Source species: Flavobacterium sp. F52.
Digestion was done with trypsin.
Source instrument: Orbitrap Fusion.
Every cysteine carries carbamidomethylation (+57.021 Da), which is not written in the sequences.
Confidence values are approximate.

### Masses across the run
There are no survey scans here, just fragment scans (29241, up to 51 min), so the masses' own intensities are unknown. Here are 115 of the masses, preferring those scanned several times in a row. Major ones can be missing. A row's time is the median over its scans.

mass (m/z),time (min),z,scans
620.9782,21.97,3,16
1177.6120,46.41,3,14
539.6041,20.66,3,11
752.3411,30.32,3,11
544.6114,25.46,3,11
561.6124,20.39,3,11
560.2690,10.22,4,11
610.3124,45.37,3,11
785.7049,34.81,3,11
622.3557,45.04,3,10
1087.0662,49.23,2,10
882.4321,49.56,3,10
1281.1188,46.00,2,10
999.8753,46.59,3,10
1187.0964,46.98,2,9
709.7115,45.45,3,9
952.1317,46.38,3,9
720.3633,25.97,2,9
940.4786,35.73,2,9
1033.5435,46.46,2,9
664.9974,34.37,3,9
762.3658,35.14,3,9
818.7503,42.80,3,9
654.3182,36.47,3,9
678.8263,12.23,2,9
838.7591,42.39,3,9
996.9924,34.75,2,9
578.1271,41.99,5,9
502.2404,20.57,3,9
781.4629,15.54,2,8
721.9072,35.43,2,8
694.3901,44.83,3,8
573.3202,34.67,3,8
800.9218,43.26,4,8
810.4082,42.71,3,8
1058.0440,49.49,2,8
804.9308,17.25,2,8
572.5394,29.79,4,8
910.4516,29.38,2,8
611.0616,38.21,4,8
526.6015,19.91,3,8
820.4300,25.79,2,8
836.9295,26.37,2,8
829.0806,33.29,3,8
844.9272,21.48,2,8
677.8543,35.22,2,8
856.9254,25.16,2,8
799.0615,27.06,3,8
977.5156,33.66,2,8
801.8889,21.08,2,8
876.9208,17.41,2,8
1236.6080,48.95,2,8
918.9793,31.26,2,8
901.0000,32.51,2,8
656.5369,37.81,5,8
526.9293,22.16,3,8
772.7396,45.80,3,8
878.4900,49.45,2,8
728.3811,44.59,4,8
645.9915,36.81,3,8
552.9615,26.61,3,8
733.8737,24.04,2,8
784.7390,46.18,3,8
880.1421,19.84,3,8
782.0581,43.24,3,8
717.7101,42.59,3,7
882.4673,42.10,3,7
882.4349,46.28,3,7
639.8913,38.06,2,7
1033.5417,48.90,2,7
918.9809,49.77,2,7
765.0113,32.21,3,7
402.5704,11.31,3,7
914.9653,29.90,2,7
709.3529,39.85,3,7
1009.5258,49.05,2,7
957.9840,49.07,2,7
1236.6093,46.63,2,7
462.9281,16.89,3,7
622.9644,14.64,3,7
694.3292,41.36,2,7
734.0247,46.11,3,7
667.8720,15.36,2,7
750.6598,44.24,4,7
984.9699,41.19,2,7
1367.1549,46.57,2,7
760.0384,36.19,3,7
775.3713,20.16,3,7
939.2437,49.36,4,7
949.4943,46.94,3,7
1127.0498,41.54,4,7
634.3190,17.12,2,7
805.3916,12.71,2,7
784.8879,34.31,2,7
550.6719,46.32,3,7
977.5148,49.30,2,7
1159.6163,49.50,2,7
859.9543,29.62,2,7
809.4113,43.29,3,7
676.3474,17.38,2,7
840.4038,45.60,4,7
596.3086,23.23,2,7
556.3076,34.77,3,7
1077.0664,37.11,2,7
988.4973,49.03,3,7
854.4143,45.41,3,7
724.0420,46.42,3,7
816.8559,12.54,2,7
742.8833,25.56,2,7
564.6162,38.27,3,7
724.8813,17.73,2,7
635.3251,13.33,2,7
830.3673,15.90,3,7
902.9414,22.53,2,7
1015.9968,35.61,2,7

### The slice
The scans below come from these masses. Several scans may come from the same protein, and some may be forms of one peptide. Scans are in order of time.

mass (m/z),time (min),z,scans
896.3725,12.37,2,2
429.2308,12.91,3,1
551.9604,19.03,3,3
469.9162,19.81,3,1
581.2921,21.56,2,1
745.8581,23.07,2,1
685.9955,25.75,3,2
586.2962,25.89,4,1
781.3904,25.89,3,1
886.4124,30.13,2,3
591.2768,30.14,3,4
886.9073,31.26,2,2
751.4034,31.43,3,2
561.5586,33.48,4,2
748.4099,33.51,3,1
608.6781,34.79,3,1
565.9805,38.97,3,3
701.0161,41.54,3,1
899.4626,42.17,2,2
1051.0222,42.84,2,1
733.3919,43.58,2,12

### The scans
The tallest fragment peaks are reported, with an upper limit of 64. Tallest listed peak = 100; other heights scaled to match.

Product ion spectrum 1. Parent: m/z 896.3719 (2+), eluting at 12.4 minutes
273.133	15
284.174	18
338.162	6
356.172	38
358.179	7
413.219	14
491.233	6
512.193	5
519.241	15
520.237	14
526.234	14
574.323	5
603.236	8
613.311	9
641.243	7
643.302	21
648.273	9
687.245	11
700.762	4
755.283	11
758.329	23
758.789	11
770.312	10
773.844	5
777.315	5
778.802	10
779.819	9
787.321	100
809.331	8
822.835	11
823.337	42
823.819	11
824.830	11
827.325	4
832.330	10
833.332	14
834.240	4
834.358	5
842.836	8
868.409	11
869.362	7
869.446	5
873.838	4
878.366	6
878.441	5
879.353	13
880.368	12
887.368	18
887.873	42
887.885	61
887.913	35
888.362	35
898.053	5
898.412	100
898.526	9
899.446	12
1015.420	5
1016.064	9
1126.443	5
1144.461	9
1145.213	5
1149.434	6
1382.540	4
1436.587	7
Explained peaks: 284.174 (y2) | 413.219 (y3) | 643.302 (y5) | 758.329 (y6) | 1015.420 (y8) | 1144.461 (y9) | 1436.587 (y11) | 787.321 (y12²⁺) | 822.835 (y13²⁺) | 356.172 (b3) | 519.241 (b4) | 648.273 (b5) | 777.315 (b6) | 1149.434 (b9) | 823.337 (b13²⁺) | 869.362 (y7-NH3) | 1126.443 (y9-H2O) | 778.802 (y12-NH3²⁺) | 338.162 (b3-H2O) | 888.362 (b7-H2O) | 887.368 (precursor-H2O²⁺) | 887.873 (precursor-NH3²⁺)
Assignment: FAHYEEEQDTEEHK
Conf.: almost certain

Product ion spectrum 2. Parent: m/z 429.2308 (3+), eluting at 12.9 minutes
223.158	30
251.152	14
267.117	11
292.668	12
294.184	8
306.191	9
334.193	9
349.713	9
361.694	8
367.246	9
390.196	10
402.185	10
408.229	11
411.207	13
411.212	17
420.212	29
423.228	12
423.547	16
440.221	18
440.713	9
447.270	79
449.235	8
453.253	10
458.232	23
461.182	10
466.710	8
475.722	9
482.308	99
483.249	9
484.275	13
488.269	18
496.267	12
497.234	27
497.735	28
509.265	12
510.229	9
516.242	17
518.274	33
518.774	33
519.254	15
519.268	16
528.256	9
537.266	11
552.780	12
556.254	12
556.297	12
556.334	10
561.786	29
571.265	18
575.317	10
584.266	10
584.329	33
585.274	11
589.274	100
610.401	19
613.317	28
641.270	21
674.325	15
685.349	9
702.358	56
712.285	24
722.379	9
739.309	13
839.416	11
Explained peaks: 458.232 (y4) | 589.274 (y5) | 702.358 (y6) | 839.416 (y7) | 420.212 (y7²⁺) | 518.274 (y9²⁺) | 251.152 (b2) | 447.270 (b4) | 584.329 (b5) | 292.668 (b5²⁺) | 440.221 (y4-H2O) | 571.265 (y5-H2O) | 411.207 (y7-H2O²⁺) | 509.265 (y9-H2O²⁺) | 449.235 (b8-H2O²⁺) | 223.158 (a2) | 556.334 (a5) | 423.228 (precursor-H2O³⁺) | 518.774 (y9²⁺ M+1)
Assignment: HIPVHIMSSHK
Conf.: almost certain

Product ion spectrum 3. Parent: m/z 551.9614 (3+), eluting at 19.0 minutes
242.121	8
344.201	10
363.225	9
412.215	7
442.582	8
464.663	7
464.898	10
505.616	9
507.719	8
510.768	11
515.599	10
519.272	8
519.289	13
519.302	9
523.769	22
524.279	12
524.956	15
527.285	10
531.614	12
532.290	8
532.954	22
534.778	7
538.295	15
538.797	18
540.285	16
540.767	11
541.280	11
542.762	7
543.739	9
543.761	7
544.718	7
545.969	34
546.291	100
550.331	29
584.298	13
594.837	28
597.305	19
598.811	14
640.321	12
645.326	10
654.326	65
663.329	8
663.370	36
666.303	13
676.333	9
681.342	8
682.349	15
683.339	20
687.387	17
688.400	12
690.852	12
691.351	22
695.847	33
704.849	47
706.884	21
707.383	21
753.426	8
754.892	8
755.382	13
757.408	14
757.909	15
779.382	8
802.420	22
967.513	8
Explained peaks: none
Assignment: unknown

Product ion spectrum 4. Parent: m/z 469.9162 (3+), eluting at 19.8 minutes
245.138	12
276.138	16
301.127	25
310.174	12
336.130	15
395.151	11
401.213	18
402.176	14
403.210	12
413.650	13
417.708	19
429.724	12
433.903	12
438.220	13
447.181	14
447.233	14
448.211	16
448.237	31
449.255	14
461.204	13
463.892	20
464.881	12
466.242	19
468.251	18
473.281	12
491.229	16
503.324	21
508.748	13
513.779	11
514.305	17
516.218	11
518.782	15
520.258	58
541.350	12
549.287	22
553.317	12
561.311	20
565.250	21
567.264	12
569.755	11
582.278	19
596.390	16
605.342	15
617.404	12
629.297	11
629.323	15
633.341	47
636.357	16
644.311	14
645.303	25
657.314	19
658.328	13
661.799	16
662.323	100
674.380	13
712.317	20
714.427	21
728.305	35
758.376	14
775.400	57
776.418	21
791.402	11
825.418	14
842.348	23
Explained peaks: 310.174 (y2) | 447.233 (y3) | 662.323 (y5) | 775.400 (y6) | 276.138 (b2) | 520.258 (b4) | 633.341 (b5) | 644.311 (y5-H2O) | 645.303 (y5-NH3) | 758.376 (y6-NH3) | 605.342 (a5) | 402.176 (int(THY)) | 466.242 (int(LNTH)) | 516.218 (int(NTHY))
Assignment: M(+15.99)KPFILNTHYK
Conf.: almost certain
From: Anthranilate synthase component 1 (trpE, A0AAC9D3G3, Flavobacterium anhuiense)

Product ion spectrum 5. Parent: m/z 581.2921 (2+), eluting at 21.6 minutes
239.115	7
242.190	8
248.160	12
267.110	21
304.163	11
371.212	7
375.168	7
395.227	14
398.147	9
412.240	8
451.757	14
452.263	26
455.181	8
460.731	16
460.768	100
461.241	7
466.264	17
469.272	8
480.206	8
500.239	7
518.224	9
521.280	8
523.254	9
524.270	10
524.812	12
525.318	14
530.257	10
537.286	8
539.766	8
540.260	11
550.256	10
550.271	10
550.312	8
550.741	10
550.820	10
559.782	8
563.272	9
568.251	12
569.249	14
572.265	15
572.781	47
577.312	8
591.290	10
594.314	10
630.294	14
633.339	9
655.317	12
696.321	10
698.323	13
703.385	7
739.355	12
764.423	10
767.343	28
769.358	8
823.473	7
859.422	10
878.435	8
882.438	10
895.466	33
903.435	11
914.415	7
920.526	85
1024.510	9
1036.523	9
Explained peaks: 248.160 (y2) | 395.227 (y3) | 466.264 (y4) | 764.423 (y7) | 895.466 (y8) | 1024.510 (y9) | 267.110 (b2) | 398.147 (b3) | 568.251 (b5) | 767.343 (b7) | 914.415 (b8) | 878.435 (y8-NH3) | 375.168 (b7-H2O²⁺) | 239.115 (a2) | 540.260 (a5) | 739.355 (a7) | 572.781 (precursor-NH3²⁺)
Assignment: HEMGIQAFTK
Conf.: highly likely

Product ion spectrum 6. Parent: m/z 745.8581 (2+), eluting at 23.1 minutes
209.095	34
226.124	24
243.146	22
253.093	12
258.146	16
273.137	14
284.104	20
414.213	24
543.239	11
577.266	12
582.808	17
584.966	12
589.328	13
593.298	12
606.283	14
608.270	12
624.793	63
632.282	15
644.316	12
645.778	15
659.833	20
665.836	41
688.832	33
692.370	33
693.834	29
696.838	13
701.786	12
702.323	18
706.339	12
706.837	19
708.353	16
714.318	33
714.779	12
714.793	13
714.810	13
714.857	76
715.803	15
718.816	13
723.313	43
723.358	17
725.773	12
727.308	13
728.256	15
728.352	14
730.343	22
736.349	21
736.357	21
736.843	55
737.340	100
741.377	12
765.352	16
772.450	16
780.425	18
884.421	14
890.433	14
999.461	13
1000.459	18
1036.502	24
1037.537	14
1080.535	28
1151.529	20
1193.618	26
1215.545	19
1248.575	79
Explained peaks: 1036.502 (y8) | 1151.529 (y9) | 1248.575 (y10) | 624.793 (y10²⁺) | 688.832 (y11²⁺) | 243.146 (b2) | 765.352 (b6) | 1215.545 (b10) | 258.146 (y2-H2O) | 708.353 (y6-H2O) | 736.843 (precursor-H2O²⁺) | 737.340 (precursor-NH3²⁺)
Assignment: NKPDFYSYTVEK
Conf.: almost certain

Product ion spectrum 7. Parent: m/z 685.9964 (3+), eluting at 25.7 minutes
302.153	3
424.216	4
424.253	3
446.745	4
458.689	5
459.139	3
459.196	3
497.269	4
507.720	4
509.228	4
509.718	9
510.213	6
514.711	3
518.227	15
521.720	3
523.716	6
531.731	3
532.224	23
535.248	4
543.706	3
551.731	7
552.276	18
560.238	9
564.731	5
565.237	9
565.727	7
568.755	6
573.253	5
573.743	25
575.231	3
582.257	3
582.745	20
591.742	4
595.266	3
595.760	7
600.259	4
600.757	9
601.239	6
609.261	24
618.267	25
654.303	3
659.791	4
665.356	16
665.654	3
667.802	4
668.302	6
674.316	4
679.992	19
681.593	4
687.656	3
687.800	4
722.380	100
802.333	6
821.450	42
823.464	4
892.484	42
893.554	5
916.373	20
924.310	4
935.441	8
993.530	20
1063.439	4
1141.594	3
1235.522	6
Explained peaks: 424.216 (y3) | 552.276 (y4) | 665.356 (y5) | 722.380 (y6) | 821.450 (y7) | 892.484 (y8) | 446.745 (y8²⁺) | 993.530 (y9) | 497.269 (y9²⁺) | 935.441 (y16²⁺) | 573.253 (b5) | 802.333 (b7) | 916.373 (b8) | 458.689 (b8²⁺) | 1063.439 (b9) | 532.224 (b9²⁺) | 582.745 (b10²⁺) | 1235.522 (b11) | 618.267 (b11²⁺) | 667.802 (b12²⁺) | 535.248 (y4-NH3) | 523.716 (b9-NH3²⁺) | 573.743 (b10-H2O²⁺) | 609.261 (b11-H2O²⁺) | 687.800 (b13-NH3²⁺) | 679.992 (precursor-H2O³⁺) | 668.302 (b12²⁺ M+1)
Assignment: SVDRN(+0.98)NDNFTAVGIQYNK
Conf.: more likely than not
Other contenders: SVDRNN(+0.98)DNFTAVGIQYNK - less likely

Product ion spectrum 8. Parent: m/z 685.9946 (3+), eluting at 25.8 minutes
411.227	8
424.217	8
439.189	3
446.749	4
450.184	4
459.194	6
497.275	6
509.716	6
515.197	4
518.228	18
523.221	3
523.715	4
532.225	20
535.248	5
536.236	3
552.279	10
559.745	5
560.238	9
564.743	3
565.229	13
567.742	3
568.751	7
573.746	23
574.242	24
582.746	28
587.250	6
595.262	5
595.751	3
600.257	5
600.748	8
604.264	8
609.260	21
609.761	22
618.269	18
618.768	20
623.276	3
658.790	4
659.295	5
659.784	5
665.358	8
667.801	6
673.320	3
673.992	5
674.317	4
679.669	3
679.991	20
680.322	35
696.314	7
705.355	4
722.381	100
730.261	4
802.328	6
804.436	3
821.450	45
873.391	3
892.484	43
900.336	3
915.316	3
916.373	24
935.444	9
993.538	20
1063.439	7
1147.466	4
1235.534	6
Explained peaks: 424.217 (y3) | 552.279 (y4) | 665.358 (y5) | 722.381 (y6) | 821.450 (y7) | 411.227 (y7²⁺) | 892.484 (y8) | 446.749 (y8²⁺) | 993.538 (y9) | 497.275 (y9²⁺) | 935.444 (y16²⁺) | 802.328 (b7) | 916.373 (b8) | 1063.439 (b9) | 532.225 (b9²⁺) | 582.746 (b10²⁺) | 1235.534 (b11) | 618.269 (b11²⁺) | 667.801 (b12²⁺) | 696.314 (b13²⁺) | 535.248 (y4-NH3) | 705.355 (y6-NH3) | 804.436 (y7-NH3) | 450.184 (b8-NH3²⁺) | 523.221 (b9-H2O²⁺) | 523.715 (b9-NH3²⁺) | 1147.466 (b10-NH3) | 573.746 (b10-H2O²⁺) | 574.242 (b10-NH3²⁺) | 609.260 (b11-H2O²⁺) | 609.761 (b11-NH3²⁺) | 658.790 (b12-H2O²⁺) | 659.295 (b12-NH3²⁺) | 679.991 (precursor-H2O³⁺) | 680.322 (precursor-NH3³⁺) | 618.768 (b11²⁺ M+1)
Assignment: SVDRN(+0.98)NDNFTAVGIQYNK
Conf.: about even
Other contenders: SVDRNN(+0.98)DNFTAVGIQYNK - about even

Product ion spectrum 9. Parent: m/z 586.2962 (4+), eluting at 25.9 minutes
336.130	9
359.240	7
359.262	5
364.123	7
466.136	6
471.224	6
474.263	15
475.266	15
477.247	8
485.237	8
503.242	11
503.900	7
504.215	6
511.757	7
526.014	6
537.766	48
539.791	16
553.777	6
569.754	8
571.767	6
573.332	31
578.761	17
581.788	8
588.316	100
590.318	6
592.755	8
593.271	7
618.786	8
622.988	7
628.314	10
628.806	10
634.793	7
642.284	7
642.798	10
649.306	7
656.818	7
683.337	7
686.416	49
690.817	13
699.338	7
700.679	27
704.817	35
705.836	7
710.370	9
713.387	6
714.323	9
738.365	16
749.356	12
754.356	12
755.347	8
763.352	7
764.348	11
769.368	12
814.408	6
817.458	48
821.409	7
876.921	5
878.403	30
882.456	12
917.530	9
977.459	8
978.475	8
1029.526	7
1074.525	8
Explained peaks: 359.240 (y3) | 474.263 (y4) | 573.332 (y5) | 686.416 (y6) | 817.458 (y7) | 590.318 (y15³⁺) | 700.679 (y18³⁺) | 738.365 (y19³⁺) | 763.352 (b13²⁺) | 683.337 (y12-H2O²⁺) | 471.224 (b8-H2O²⁺) | 571.767 (b10-H2O²⁺) | 704.817 (b12-H2O²⁺) | 754.356 (b13-H2O²⁺) | 876.921 (b15-NH3²⁺) | 581.788 (precursor-H2O⁴⁺)
Assignment: ELSEDKKENSEHVMLVDLAR
Conf.: highly likely
From: Anthranilate synthase component 1 (trpE, A0AAC9D3G3, Flavobacterium anhuiense)

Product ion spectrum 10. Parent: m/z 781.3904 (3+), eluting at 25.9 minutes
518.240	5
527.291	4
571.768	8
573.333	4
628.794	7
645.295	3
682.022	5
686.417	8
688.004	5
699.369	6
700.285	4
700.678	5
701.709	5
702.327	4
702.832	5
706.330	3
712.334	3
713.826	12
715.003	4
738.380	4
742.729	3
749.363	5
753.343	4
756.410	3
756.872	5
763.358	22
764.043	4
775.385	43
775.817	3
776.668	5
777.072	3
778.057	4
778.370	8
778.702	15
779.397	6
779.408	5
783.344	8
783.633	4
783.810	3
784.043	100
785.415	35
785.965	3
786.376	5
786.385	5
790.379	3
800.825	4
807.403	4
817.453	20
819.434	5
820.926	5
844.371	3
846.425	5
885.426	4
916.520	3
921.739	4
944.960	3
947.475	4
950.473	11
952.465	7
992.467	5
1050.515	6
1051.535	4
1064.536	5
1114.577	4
Same neutral mass as scan 9, in a different charge state and at about the same time. Shared peaks include that scan's b13²⁺, y5, y6, y7, y18³⁺ and y19³⁺.
Explained peaks: 573.333 (y5) | 686.417 (y6) | 817.453 (y7) | 916.520 (y8) | 527.291 (y9²⁺) | 756.872 (y13²⁺) | 820.926 (y14²⁺) | 1050.515 (y18²⁺) | 700.678 (y18³⁺) | 738.380 (y19³⁺) | 702.327 (b6) | 645.295 (b11²⁺) | 713.826 (b12²⁺) | 763.358 (b13²⁺) | 885.426 (b15²⁺) | 992.467 (b17²⁺) | 571.768 (b10-H2O²⁺) | 775.385 (precursor-H2O³⁺)
Assignment: ELSEDKKENSEHVMLVDLAR
Conf.: highly likely
From: Anthranilate synthase component 1 (trpE, A0AAC9D3G3, Flavobacterium anhuiense)

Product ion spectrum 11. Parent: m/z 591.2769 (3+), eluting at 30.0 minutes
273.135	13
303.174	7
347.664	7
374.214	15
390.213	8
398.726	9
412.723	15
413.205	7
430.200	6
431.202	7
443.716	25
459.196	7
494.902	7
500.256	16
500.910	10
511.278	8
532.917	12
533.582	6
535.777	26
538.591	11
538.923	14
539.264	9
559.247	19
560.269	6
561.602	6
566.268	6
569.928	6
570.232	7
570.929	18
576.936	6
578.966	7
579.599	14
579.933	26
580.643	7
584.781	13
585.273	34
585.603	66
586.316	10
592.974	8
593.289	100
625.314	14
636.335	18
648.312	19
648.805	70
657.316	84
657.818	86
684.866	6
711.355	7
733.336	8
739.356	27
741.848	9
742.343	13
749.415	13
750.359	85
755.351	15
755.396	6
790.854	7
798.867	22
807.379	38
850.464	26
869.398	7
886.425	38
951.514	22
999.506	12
Explained peaks: 303.174 (y2) | 374.214 (y3) | 511.278 (y4) | 625.314 (y5) | 739.356 (y6) | 886.425 (y7) | 443.716 (y7²⁺) | 999.506 (y8) | 500.256 (y8²⁺) | 535.777 (y9²⁺) | 593.289 (y10²⁺) | 657.316 (y11²⁺) | 750.359 (y12²⁺) | 807.379 (y13²⁺) | 538.591 (y13³⁺) | 459.196 (b4) | 869.398 (y7-NH3) | 584.781 (y10-NH3²⁺) | 648.312 (y11-H2O²⁺) | 648.805 (y11-NH3²⁺) | 741.848 (y12-NH3²⁺) | 798.867 (y13-NH3²⁺) | 570.232 (b5-NH3) | 431.202 (a4) | 585.273 (precursor-H2O³⁺) | 585.603 (precursor-NH3³⁺) | 538.923 (y13³⁺ M+1) | 657.818 (y11²⁺ M+1)
Assignment: GTNWQDAIFNNHAQR
Conf.: almost certain

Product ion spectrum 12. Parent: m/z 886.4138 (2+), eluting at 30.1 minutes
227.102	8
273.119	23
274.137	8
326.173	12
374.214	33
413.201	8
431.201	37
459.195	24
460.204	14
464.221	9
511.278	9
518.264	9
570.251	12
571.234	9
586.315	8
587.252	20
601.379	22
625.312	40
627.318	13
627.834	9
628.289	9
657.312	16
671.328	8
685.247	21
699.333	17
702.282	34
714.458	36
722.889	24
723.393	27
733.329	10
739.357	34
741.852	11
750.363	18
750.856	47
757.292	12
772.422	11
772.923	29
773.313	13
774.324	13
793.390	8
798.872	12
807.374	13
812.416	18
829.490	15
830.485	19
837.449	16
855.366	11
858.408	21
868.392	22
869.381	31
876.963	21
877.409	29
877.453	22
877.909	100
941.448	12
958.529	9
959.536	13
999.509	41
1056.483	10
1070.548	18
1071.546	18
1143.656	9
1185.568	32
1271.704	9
The same neutral mass as scan 11, at another charge and at about the same time. Shared peaks include that scan's y3, y4, y5, y6, y8, y11²⁺, y12²⁺ and y13²⁺.
Explained peaks: 374.214 (y3) | 511.278 (y4) | 625.312 (y5) | 739.357 (y6) | 999.509 (y8) | 1070.548 (y9) | 1185.568 (y10) | 657.312 (y11²⁺) | 750.363 (y12²⁺) | 807.374 (y13²⁺) | 273.119 (b3) | 459.195 (b4) | 587.252 (b5) | 702.282 (b6) | 773.313 (b7) | 741.852 (y12-NH3²⁺) | 798.872 (y13-NH3²⁺) | 685.247 (b6-NH3) | 868.392 (b8-H2O) | 869.381 (b8-NH3) | 431.201 (a4) | 877.409 (precursor-H2O²⁺) | 877.909 (precursor-NH3²⁺) | 1071.546 (y9 M+1)
Assignment: GTNWQDAIFNNHAQR
Conf.: almost certain

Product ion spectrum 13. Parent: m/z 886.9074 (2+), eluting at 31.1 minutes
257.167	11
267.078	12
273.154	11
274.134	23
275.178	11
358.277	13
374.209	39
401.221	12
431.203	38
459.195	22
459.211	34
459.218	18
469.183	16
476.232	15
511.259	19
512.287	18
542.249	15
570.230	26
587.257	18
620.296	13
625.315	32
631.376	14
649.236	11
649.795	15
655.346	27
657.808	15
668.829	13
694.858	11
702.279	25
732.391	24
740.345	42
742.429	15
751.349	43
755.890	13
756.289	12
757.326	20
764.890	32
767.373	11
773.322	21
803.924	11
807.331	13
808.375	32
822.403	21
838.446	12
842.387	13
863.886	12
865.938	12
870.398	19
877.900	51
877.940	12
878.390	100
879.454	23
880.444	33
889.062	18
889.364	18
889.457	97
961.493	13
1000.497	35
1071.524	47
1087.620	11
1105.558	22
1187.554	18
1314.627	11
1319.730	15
Relative to scan 12, the neutral mass is about 0.99 Da heavier. Shared peaks include scan 12's b4, b5, b6, b7, y3 and y5. Moved by the same mass, divided by the ion's charge: that scan's y6 to 740.345, y8 to 1000.497, y9 to 1071.524, y11²⁺ to 657.808.
Explained peaks: 374.209 (y3) | 625.315 (y5) | 740.345 (y6) | 1000.497 (y8) | 1071.524 (y9) | 1314.627 (y11) | 657.808 (y11²⁺) | 459.195 (b4) | 587.257 (b5) | 702.279 (b6) | 773.322 (b7) | 870.398 (y7-NH3) | 570.230 (b5-NH3) | 756.289 (b7-NH3) | 431.203 (a4) | 877.900 (precursor-H2O²⁺) | 878.390 (precursor-NH3²⁺)
Assignment: GTNWQDAIFN(+0.98)NHAQR
Conf.: highly likely

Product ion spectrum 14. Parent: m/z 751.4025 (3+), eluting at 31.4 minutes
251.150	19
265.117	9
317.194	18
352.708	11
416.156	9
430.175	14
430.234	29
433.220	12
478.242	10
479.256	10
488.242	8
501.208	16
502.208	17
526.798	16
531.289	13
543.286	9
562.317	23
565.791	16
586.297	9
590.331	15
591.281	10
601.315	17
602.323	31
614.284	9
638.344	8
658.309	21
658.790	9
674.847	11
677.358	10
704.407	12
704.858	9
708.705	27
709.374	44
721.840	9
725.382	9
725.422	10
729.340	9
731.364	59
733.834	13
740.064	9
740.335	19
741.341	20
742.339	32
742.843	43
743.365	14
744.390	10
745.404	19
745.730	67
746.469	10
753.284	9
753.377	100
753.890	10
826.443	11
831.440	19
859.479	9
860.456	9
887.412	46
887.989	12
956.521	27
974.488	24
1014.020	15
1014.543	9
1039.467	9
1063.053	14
Explained peaks: 317.194 (y3) | 531.289 (y5) | 602.323 (y6) | 731.364 (y7) | 430.234 (y8²⁺) | 974.488 (y9) | 565.791 (y11²⁺) | 601.315 (y12²⁺) | 674.847 (y13²⁺) | 831.440 (y16²⁺) | 887.989 (y17²⁺) | 956.521 (y18²⁺) | 1014.020 (y19²⁺) | 708.705 (y20³⁺) | 478.242 (b4) | 704.407 (b6) | 352.708 (b6²⁺) | 590.331 (b11²⁺) | 745.404 (precursor-H2O³⁺) | 745.730 (precursor-NH3³⁺) | 677.358 (int(PDHLIT))
Assignment: KPDHLITVFAGVDKEAVDAAR
Conf.: almost certain
From: Bacilliredoxin, YphP/YqiW family (BB050_01680, A0A1G5C6P7, Flavobacterium anhuiense)

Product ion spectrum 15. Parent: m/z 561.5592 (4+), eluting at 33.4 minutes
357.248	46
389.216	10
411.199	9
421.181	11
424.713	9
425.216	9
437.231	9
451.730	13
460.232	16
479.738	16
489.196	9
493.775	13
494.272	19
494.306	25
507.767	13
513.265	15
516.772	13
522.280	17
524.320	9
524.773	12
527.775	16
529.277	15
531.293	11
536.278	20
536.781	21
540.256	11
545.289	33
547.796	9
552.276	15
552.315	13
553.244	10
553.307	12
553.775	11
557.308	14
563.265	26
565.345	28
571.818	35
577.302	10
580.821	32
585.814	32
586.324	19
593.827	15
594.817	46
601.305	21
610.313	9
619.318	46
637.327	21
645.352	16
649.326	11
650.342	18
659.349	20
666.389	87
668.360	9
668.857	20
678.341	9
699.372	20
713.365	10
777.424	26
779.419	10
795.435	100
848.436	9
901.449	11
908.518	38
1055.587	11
Explained peaks: 357.248 (y3) | 494.306 (y4) | 565.345 (y5) | 666.389 (y6) | 795.435 (y7) | 908.518 (y8) | 1055.587 (y9) | 637.327 (b5) | 848.436 (b7) | 424.713 (b7²⁺) | 460.232 (b8²⁺) | 516.772 (b9²⁺) | 545.289 (b10²⁺) | 594.817 (b11²⁺) | 668.360 (b12²⁺) | 777.424 (y7-H2O) | 389.216 (y7-H2O²⁺) | 619.318 (b5-H2O) | 901.449 (b8-H2O) | 451.730 (b8-NH3²⁺) | 507.767 (b9-H2O²⁺) | 536.278 (b10-H2O²⁺) | 536.781 (b10-NH3²⁺) | 585.814 (b11-H2O²⁺) | 659.349 (b12-H2O²⁺) | 557.308 (precursor-NH3⁴⁺) | 552.315 (int(PNAIGV)) | 425.216 (b7²⁺ M+1)
Assignment: ELEKHPNAIGVFLETAHPIK
Conf.: almost certain

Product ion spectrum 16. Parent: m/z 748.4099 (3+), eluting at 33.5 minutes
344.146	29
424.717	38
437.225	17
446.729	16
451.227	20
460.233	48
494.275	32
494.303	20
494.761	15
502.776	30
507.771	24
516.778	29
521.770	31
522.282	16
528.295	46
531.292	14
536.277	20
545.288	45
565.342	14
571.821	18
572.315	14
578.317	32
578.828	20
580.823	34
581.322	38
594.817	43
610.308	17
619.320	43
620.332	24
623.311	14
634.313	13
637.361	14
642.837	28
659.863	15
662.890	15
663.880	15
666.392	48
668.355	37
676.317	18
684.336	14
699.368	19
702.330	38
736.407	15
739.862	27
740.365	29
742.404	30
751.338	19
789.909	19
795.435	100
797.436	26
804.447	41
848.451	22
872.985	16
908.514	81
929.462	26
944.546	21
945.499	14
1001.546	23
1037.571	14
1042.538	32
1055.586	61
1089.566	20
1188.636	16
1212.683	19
The same neutral mass as scan 15, at another charge and at about the same time. The peaks in common include scan 15's b11²⁺, b12²⁺, y4, y5, y6, y7, y8 and y9.
Explained peaks: 494.303 (y4) | 565.342 (y5) | 666.392 (y6) | 795.435 (y7) | 908.514 (y8) | 1055.586 (y9) | 528.295 (y9²⁺) | 662.890 (y12²⁺) | 424.717 (b7²⁺) | 460.233 (b8²⁺) | 516.778 (b9²⁺) | 1089.566 (b10) | 545.288 (b10²⁺) | 1188.636 (b11) | 594.817 (b11²⁺) | 668.355 (b12²⁺) | 1037.571 (y9-H2O) | 619.320 (b5-H2O) | 451.227 (b8-H2O²⁺) | 507.771 (b9-H2O²⁺) | 536.277 (b10-H2O²⁺) | 742.404 (precursor-H2O³⁺)
Assignment: ELEKHPNAIGVFLETAHPIK
Conf.: almost certain

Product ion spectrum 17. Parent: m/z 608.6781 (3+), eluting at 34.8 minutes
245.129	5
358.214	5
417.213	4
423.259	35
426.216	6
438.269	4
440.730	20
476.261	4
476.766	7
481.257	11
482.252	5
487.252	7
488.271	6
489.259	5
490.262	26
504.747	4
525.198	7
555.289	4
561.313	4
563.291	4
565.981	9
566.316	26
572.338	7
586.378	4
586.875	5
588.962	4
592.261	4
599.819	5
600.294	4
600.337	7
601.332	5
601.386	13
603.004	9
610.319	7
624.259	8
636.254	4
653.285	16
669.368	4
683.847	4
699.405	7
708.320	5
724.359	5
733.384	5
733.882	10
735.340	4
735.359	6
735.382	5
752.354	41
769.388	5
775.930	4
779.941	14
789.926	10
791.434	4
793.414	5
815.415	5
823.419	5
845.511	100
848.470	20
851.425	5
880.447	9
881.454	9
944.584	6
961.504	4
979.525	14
Explained peaks: 601.386 (y5) | 845.511 (y7) | 423.259 (y7²⁺) | 944.584 (y8) | 586.378 (y10²⁺) | 779.941 (y13²⁺) | 848.470 (y14²⁺) | 565.981 (y14³⁺) | 653.285 (b5) | 752.354 (b6) | 880.447 (b7) | 440.730 (b7²⁺) | 979.525 (b8) | 490.262 (b8²⁺) | 733.384 (b12²⁺) | 789.926 (b13²⁺) | 636.254 (b5-NH3) | 735.340 (b6-NH3) | 961.504 (b8-H2O) | 481.257 (b8-H2O²⁺) | 724.359 (a6) | 603.004 (precursor-NH3³⁺) | 245.129 (int(PF)) | 358.214 (int(PFL)) | 487.252 (int(PFLE)) | 600.337 (int(PFLEL)) | 699.405 (int(PFLELV)) | 586.875 (y10²⁺ M+1) | 881.454 (b7 M+1)
Assignment: KHEEEVKVPFLELVK
Conf.: almost certain
From: Inner membrane metabolite transport protein YhjE (yhjE, A0AAC9D136, Flavobacterium anhuiense)

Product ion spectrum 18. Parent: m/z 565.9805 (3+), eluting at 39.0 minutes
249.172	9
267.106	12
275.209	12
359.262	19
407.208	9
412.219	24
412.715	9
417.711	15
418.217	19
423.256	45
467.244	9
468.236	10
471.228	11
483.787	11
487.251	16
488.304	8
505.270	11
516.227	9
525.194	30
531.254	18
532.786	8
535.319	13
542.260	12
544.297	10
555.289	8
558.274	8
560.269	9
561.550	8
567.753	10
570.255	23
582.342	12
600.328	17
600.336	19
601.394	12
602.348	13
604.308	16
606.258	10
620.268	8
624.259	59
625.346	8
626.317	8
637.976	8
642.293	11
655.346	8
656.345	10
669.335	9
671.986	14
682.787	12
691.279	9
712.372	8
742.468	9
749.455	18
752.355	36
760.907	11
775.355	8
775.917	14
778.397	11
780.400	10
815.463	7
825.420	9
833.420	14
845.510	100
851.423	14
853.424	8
Relative to scan 17, this peptide measures about 128.09 Da lighter. The peaks in common include that scan's y5, y7 and y7²⁺. Moved by the same mass, divided by the ion's charge: scan 17's b5 to 525.194 (b4 here), b6 to 624.259 (b5 here), b7 to 752.355 (b6 here), b8 to 851.423 (b7 here), b12²⁺ to 669.335 (b11²⁺ here).
Explained peaks: 359.262 (y3) | 488.304 (y4) | 601.394 (y5) | 845.510 (y7) | 423.256 (y7²⁺) | 267.106 (b2) | 525.194 (b4) | 624.259 (b5) | 752.355 (b6) | 851.423 (b7) | 669.335 (b11²⁺) | 606.258 (b5-H2O) | 833.420 (b7-H2O) | 487.251 (int(PFLE)) | 600.336 (int(PFLEL))
Assignment: HEEEVKVPFLELVK
Conf.: almost certain
From: Inner membrane metabolite transport protein YhjE (yhjE, A0AAC9D136, Flavobacterium anhuiense)

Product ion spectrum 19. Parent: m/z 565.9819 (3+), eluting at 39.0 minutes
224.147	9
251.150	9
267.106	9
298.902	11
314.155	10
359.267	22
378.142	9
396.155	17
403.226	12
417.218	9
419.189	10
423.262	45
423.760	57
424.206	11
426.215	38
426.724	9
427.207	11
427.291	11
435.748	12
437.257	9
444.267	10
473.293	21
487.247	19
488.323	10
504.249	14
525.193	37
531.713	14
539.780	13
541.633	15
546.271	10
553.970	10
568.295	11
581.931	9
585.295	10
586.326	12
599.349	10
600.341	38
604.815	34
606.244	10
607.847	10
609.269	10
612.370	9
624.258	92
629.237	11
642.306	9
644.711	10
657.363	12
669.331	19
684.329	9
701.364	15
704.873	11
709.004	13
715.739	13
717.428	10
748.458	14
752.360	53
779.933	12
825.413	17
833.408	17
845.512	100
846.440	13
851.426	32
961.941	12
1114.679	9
The same precursor as scan 18 and at about the same time. The peaks in common include that scan's b4, b5, b6, b7, b11²⁺, y3, y7 and y7²⁺.
Explained peaks: 359.267 (y3) | 748.458 (y6) | 845.512 (y7) | 423.262 (y7²⁺) | 779.933 (y13²⁺) | 267.106 (b2) | 396.155 (b3) | 525.193 (b4) | 624.258 (b5) | 752.360 (b6) | 851.426 (b7) | 426.215 (b7²⁺) | 604.815 (b10²⁺) | 669.331 (b11²⁺) | 378.142 (b3-H2O) | 606.244 (b5-H2O) | 833.408 (b7-H2O) | 417.218 (b7-H2O²⁺) | 600.341 (int(PFLEL))
Assignment: HEEEVKVPFLELVK
Conf.: almost certain
From: Inner membrane metabolite transport protein YhjE (yhjE, A0AAC9D136, Flavobacterium anhuiense)

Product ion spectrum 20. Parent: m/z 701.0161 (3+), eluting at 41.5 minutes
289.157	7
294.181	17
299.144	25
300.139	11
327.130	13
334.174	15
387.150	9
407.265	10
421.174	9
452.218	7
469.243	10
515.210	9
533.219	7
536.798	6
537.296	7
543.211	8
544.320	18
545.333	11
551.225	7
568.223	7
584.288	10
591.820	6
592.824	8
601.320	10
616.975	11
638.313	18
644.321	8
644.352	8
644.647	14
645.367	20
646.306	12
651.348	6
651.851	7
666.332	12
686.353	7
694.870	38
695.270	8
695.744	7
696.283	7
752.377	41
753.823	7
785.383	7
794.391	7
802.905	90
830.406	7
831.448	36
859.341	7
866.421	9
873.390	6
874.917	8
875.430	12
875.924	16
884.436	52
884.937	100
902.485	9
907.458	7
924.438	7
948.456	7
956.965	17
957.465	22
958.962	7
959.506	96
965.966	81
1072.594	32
Explained peaks: 294.181 (y2) | 407.265 (y3) | 544.320 (y4) | 645.367 (y5) | 831.448 (y6) | 902.485 (y7) | 959.506 (y8) | 1072.594 (y9) | 536.798 (y9²⁺) | 651.348 (y11²⁺) | 694.870 (y12²⁺) | 752.377 (y13²⁺) | 802.905 (y14²⁺) | 884.436 (y15²⁺) | 965.966 (y16²⁺) | 334.174 (b3) | 591.820 (y10-H2O²⁺) | 686.353 (y12-NH3²⁺) | 794.391 (y14-NH3²⁺) | 875.430 (y15-H2O²⁺) | 875.924 (y15-NH3²⁺) | 956.965 (y16-H2O²⁺) | 957.465 (y16-NH3²⁺) | 327.130 (int(YY)) | 537.296 (y9²⁺ M+1) | 651.851 (y11²⁺ M+1) | 884.937 (y15²⁺ M+1)
Assignment: AVYYTDSTQLGAWTHLFK
Conf.: almost certain

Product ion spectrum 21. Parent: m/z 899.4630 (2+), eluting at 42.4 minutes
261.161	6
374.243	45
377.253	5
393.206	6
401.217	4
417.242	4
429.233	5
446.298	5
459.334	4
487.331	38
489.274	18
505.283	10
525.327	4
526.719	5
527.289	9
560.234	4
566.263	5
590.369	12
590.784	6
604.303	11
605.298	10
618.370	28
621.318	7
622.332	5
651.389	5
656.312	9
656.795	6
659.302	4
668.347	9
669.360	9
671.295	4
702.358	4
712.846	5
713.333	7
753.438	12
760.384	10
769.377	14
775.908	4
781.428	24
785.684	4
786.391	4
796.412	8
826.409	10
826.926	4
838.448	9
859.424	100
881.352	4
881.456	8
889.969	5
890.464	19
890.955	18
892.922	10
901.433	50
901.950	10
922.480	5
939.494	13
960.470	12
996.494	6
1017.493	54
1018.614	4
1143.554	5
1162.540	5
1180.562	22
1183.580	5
Explained peaks: 489.274 (y5) | 604.303 (y6) | 859.424 (y9) | 960.470 (y10) | 1017.493 (y11) | 1180.562 (y12) | 590.784 (y12²⁺) | 656.312 (y13²⁺) | 712.846 (y14²⁺) | 769.377 (y15²⁺) | 261.161 (b2) | 374.243 (b3) | 487.331 (b4) | 618.370 (b5) | 781.428 (b6) | 838.448 (b7) | 939.494 (b8) | 1162.540 (y12-H2O) | 760.384 (y15-H2O²⁺) | 459.334 (a4) | 590.369 (a5) | 753.438 (a6) | 890.464 (precursor-H2O²⁺) | 890.955 (precursor-NH3²⁺)
Assignment: FLLLMYGTPGTN(+0.98)SGAVR
Conf.: almost certain

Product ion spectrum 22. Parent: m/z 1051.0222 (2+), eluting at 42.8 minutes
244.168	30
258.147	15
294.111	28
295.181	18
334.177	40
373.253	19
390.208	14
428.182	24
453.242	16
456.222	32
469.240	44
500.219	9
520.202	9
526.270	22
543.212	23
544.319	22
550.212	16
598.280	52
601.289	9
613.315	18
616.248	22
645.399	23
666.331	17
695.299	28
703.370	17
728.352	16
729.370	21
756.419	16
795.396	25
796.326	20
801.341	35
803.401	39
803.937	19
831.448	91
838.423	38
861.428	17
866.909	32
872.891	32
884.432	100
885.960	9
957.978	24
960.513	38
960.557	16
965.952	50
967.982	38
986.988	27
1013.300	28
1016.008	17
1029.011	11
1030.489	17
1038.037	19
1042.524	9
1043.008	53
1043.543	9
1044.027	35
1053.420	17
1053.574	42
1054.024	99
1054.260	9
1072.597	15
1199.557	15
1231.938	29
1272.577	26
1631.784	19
Same neutral mass as scan 20, at another charge. Recurring here: that scan's b3, y4, y6, y9, y15²⁺ and y16²⁺.
Explained peaks: 544.319 (y4) | 831.448 (y6) | 1072.597 (y9) | 884.432 (y15²⁺) | 965.952 (y16²⁺) | 334.177 (b3) | 598.280 (b5) | 1199.557 (b11) | 695.299 (b6-H2O) | 1042.524 (precursor-NH3²⁺) | 428.182 (int(YYT))
Assignment: AVYYTDSTQLGAWTHLFK
Conf.: highly likely

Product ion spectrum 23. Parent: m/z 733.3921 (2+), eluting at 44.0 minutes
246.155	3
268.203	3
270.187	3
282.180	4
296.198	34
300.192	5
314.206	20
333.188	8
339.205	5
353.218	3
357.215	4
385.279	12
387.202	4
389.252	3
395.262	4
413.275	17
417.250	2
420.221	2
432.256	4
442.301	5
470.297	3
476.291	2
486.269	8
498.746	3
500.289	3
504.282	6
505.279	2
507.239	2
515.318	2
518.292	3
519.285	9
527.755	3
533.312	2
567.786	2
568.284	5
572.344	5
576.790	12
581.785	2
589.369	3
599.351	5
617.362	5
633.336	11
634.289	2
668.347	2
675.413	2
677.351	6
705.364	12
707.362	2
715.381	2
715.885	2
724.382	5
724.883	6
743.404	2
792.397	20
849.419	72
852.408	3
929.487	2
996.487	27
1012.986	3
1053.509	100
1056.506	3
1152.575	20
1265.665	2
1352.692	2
Explained peaks: 246.155 (y2) | 333.188 (y3) | 432.256 (y4) | 519.285 (y5) | 705.364 (y6) | 792.397 (y7) | 849.419 (y8) | 996.487 (y9) | 498.746 (y9²⁺) | 1053.509 (y10) | 1152.575 (y11) | 576.790 (y11²⁺) | 1265.665 (y12) | 633.336 (y12²⁺) | 1352.692 (y13) | 314.206 (b3) | 413.275 (b4) | 470.297 (b5) | 617.362 (b6) | 567.786 (y11-H2O²⁺) | 568.284 (y11-NH3²⁺) | 296.198 (b3-H2O) | 395.262 (b4-H2O) | 599.351 (b6-H2O) | 743.404 (b8-H2O) | 929.487 (b9-H2O) | 385.279 (a4) | 442.301 (a5) | 589.369 (a6) | 724.382 (precursor-H2O²⁺) | 724.883 (precursor-NH3²⁺) | 282.180 (int(SLV-H2O)) | 300.192 (int(SLV)) | 417.250 (int(LVGF))
Assignment: ISLVGFGSWSVSAR
Conf.: almost certain

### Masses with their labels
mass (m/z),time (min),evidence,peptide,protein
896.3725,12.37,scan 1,FAHYEEEQDTEEHK,-
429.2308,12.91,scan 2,HIPVHIMSSHK,-
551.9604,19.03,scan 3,unlabelled,-
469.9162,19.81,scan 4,M(+15.99)KPFILNTHYK,trpE
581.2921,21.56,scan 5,HEMGIQAFTK,-
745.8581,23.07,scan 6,NKPDFYSYTVEK,-
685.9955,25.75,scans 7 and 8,SVDRN(+0.98)NDNFTAVGIQYNK (site uncertain),-
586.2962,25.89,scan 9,ELSEDKKENSEHVMLVDLAR,trpE
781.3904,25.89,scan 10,ELSEDKKENSEHVMLVDLAR,trpE
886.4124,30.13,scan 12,GTNWQDAIFNNHAQR,-
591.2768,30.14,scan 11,GTNWQDAIFNNHAQR,-
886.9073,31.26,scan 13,GTNWQDAIFN(+0.98)NHAQR,-
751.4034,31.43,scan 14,KPDHLITVFAGVDKEAVDAAR,"Bacilliredoxin, YphP/YqiW family (A0A1G5C6P7)"
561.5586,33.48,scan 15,ELEKHPNAIGVFLETAHPIK,-
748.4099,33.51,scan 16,ELEKHPNAIGVFLETAHPIK,-
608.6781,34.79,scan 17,KHEEEVKVPFLELVK,yhjE
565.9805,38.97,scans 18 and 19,HEEEVKVPFLELVK,yhjE
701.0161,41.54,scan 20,AVYYTDSTQLGAWTHLFK,-
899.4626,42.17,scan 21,FLLLMYGTPGTN(+0.98)SGAVR,-
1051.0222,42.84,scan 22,AVYYTDSTQLGAWTHLFK,-
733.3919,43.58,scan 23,ISLVGFGSWSVSAR,-

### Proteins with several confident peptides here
- Scans 4, 9 and 10: 2 peptides of Anthranilate synthase component 1 (trpE, A0AAC9D3G3, Flavobacterium anhuiense). These scans cover residues 1-11 and 303-322 of its 466 residues.
- Scans 17, 18 and 19: 2 peptides of Inner membrane metabolite transport protein YhjE (yhjE, A0AAC9D136, Flavobacterium anhuiense). These scans cover residues 221-235 of its 425 residues.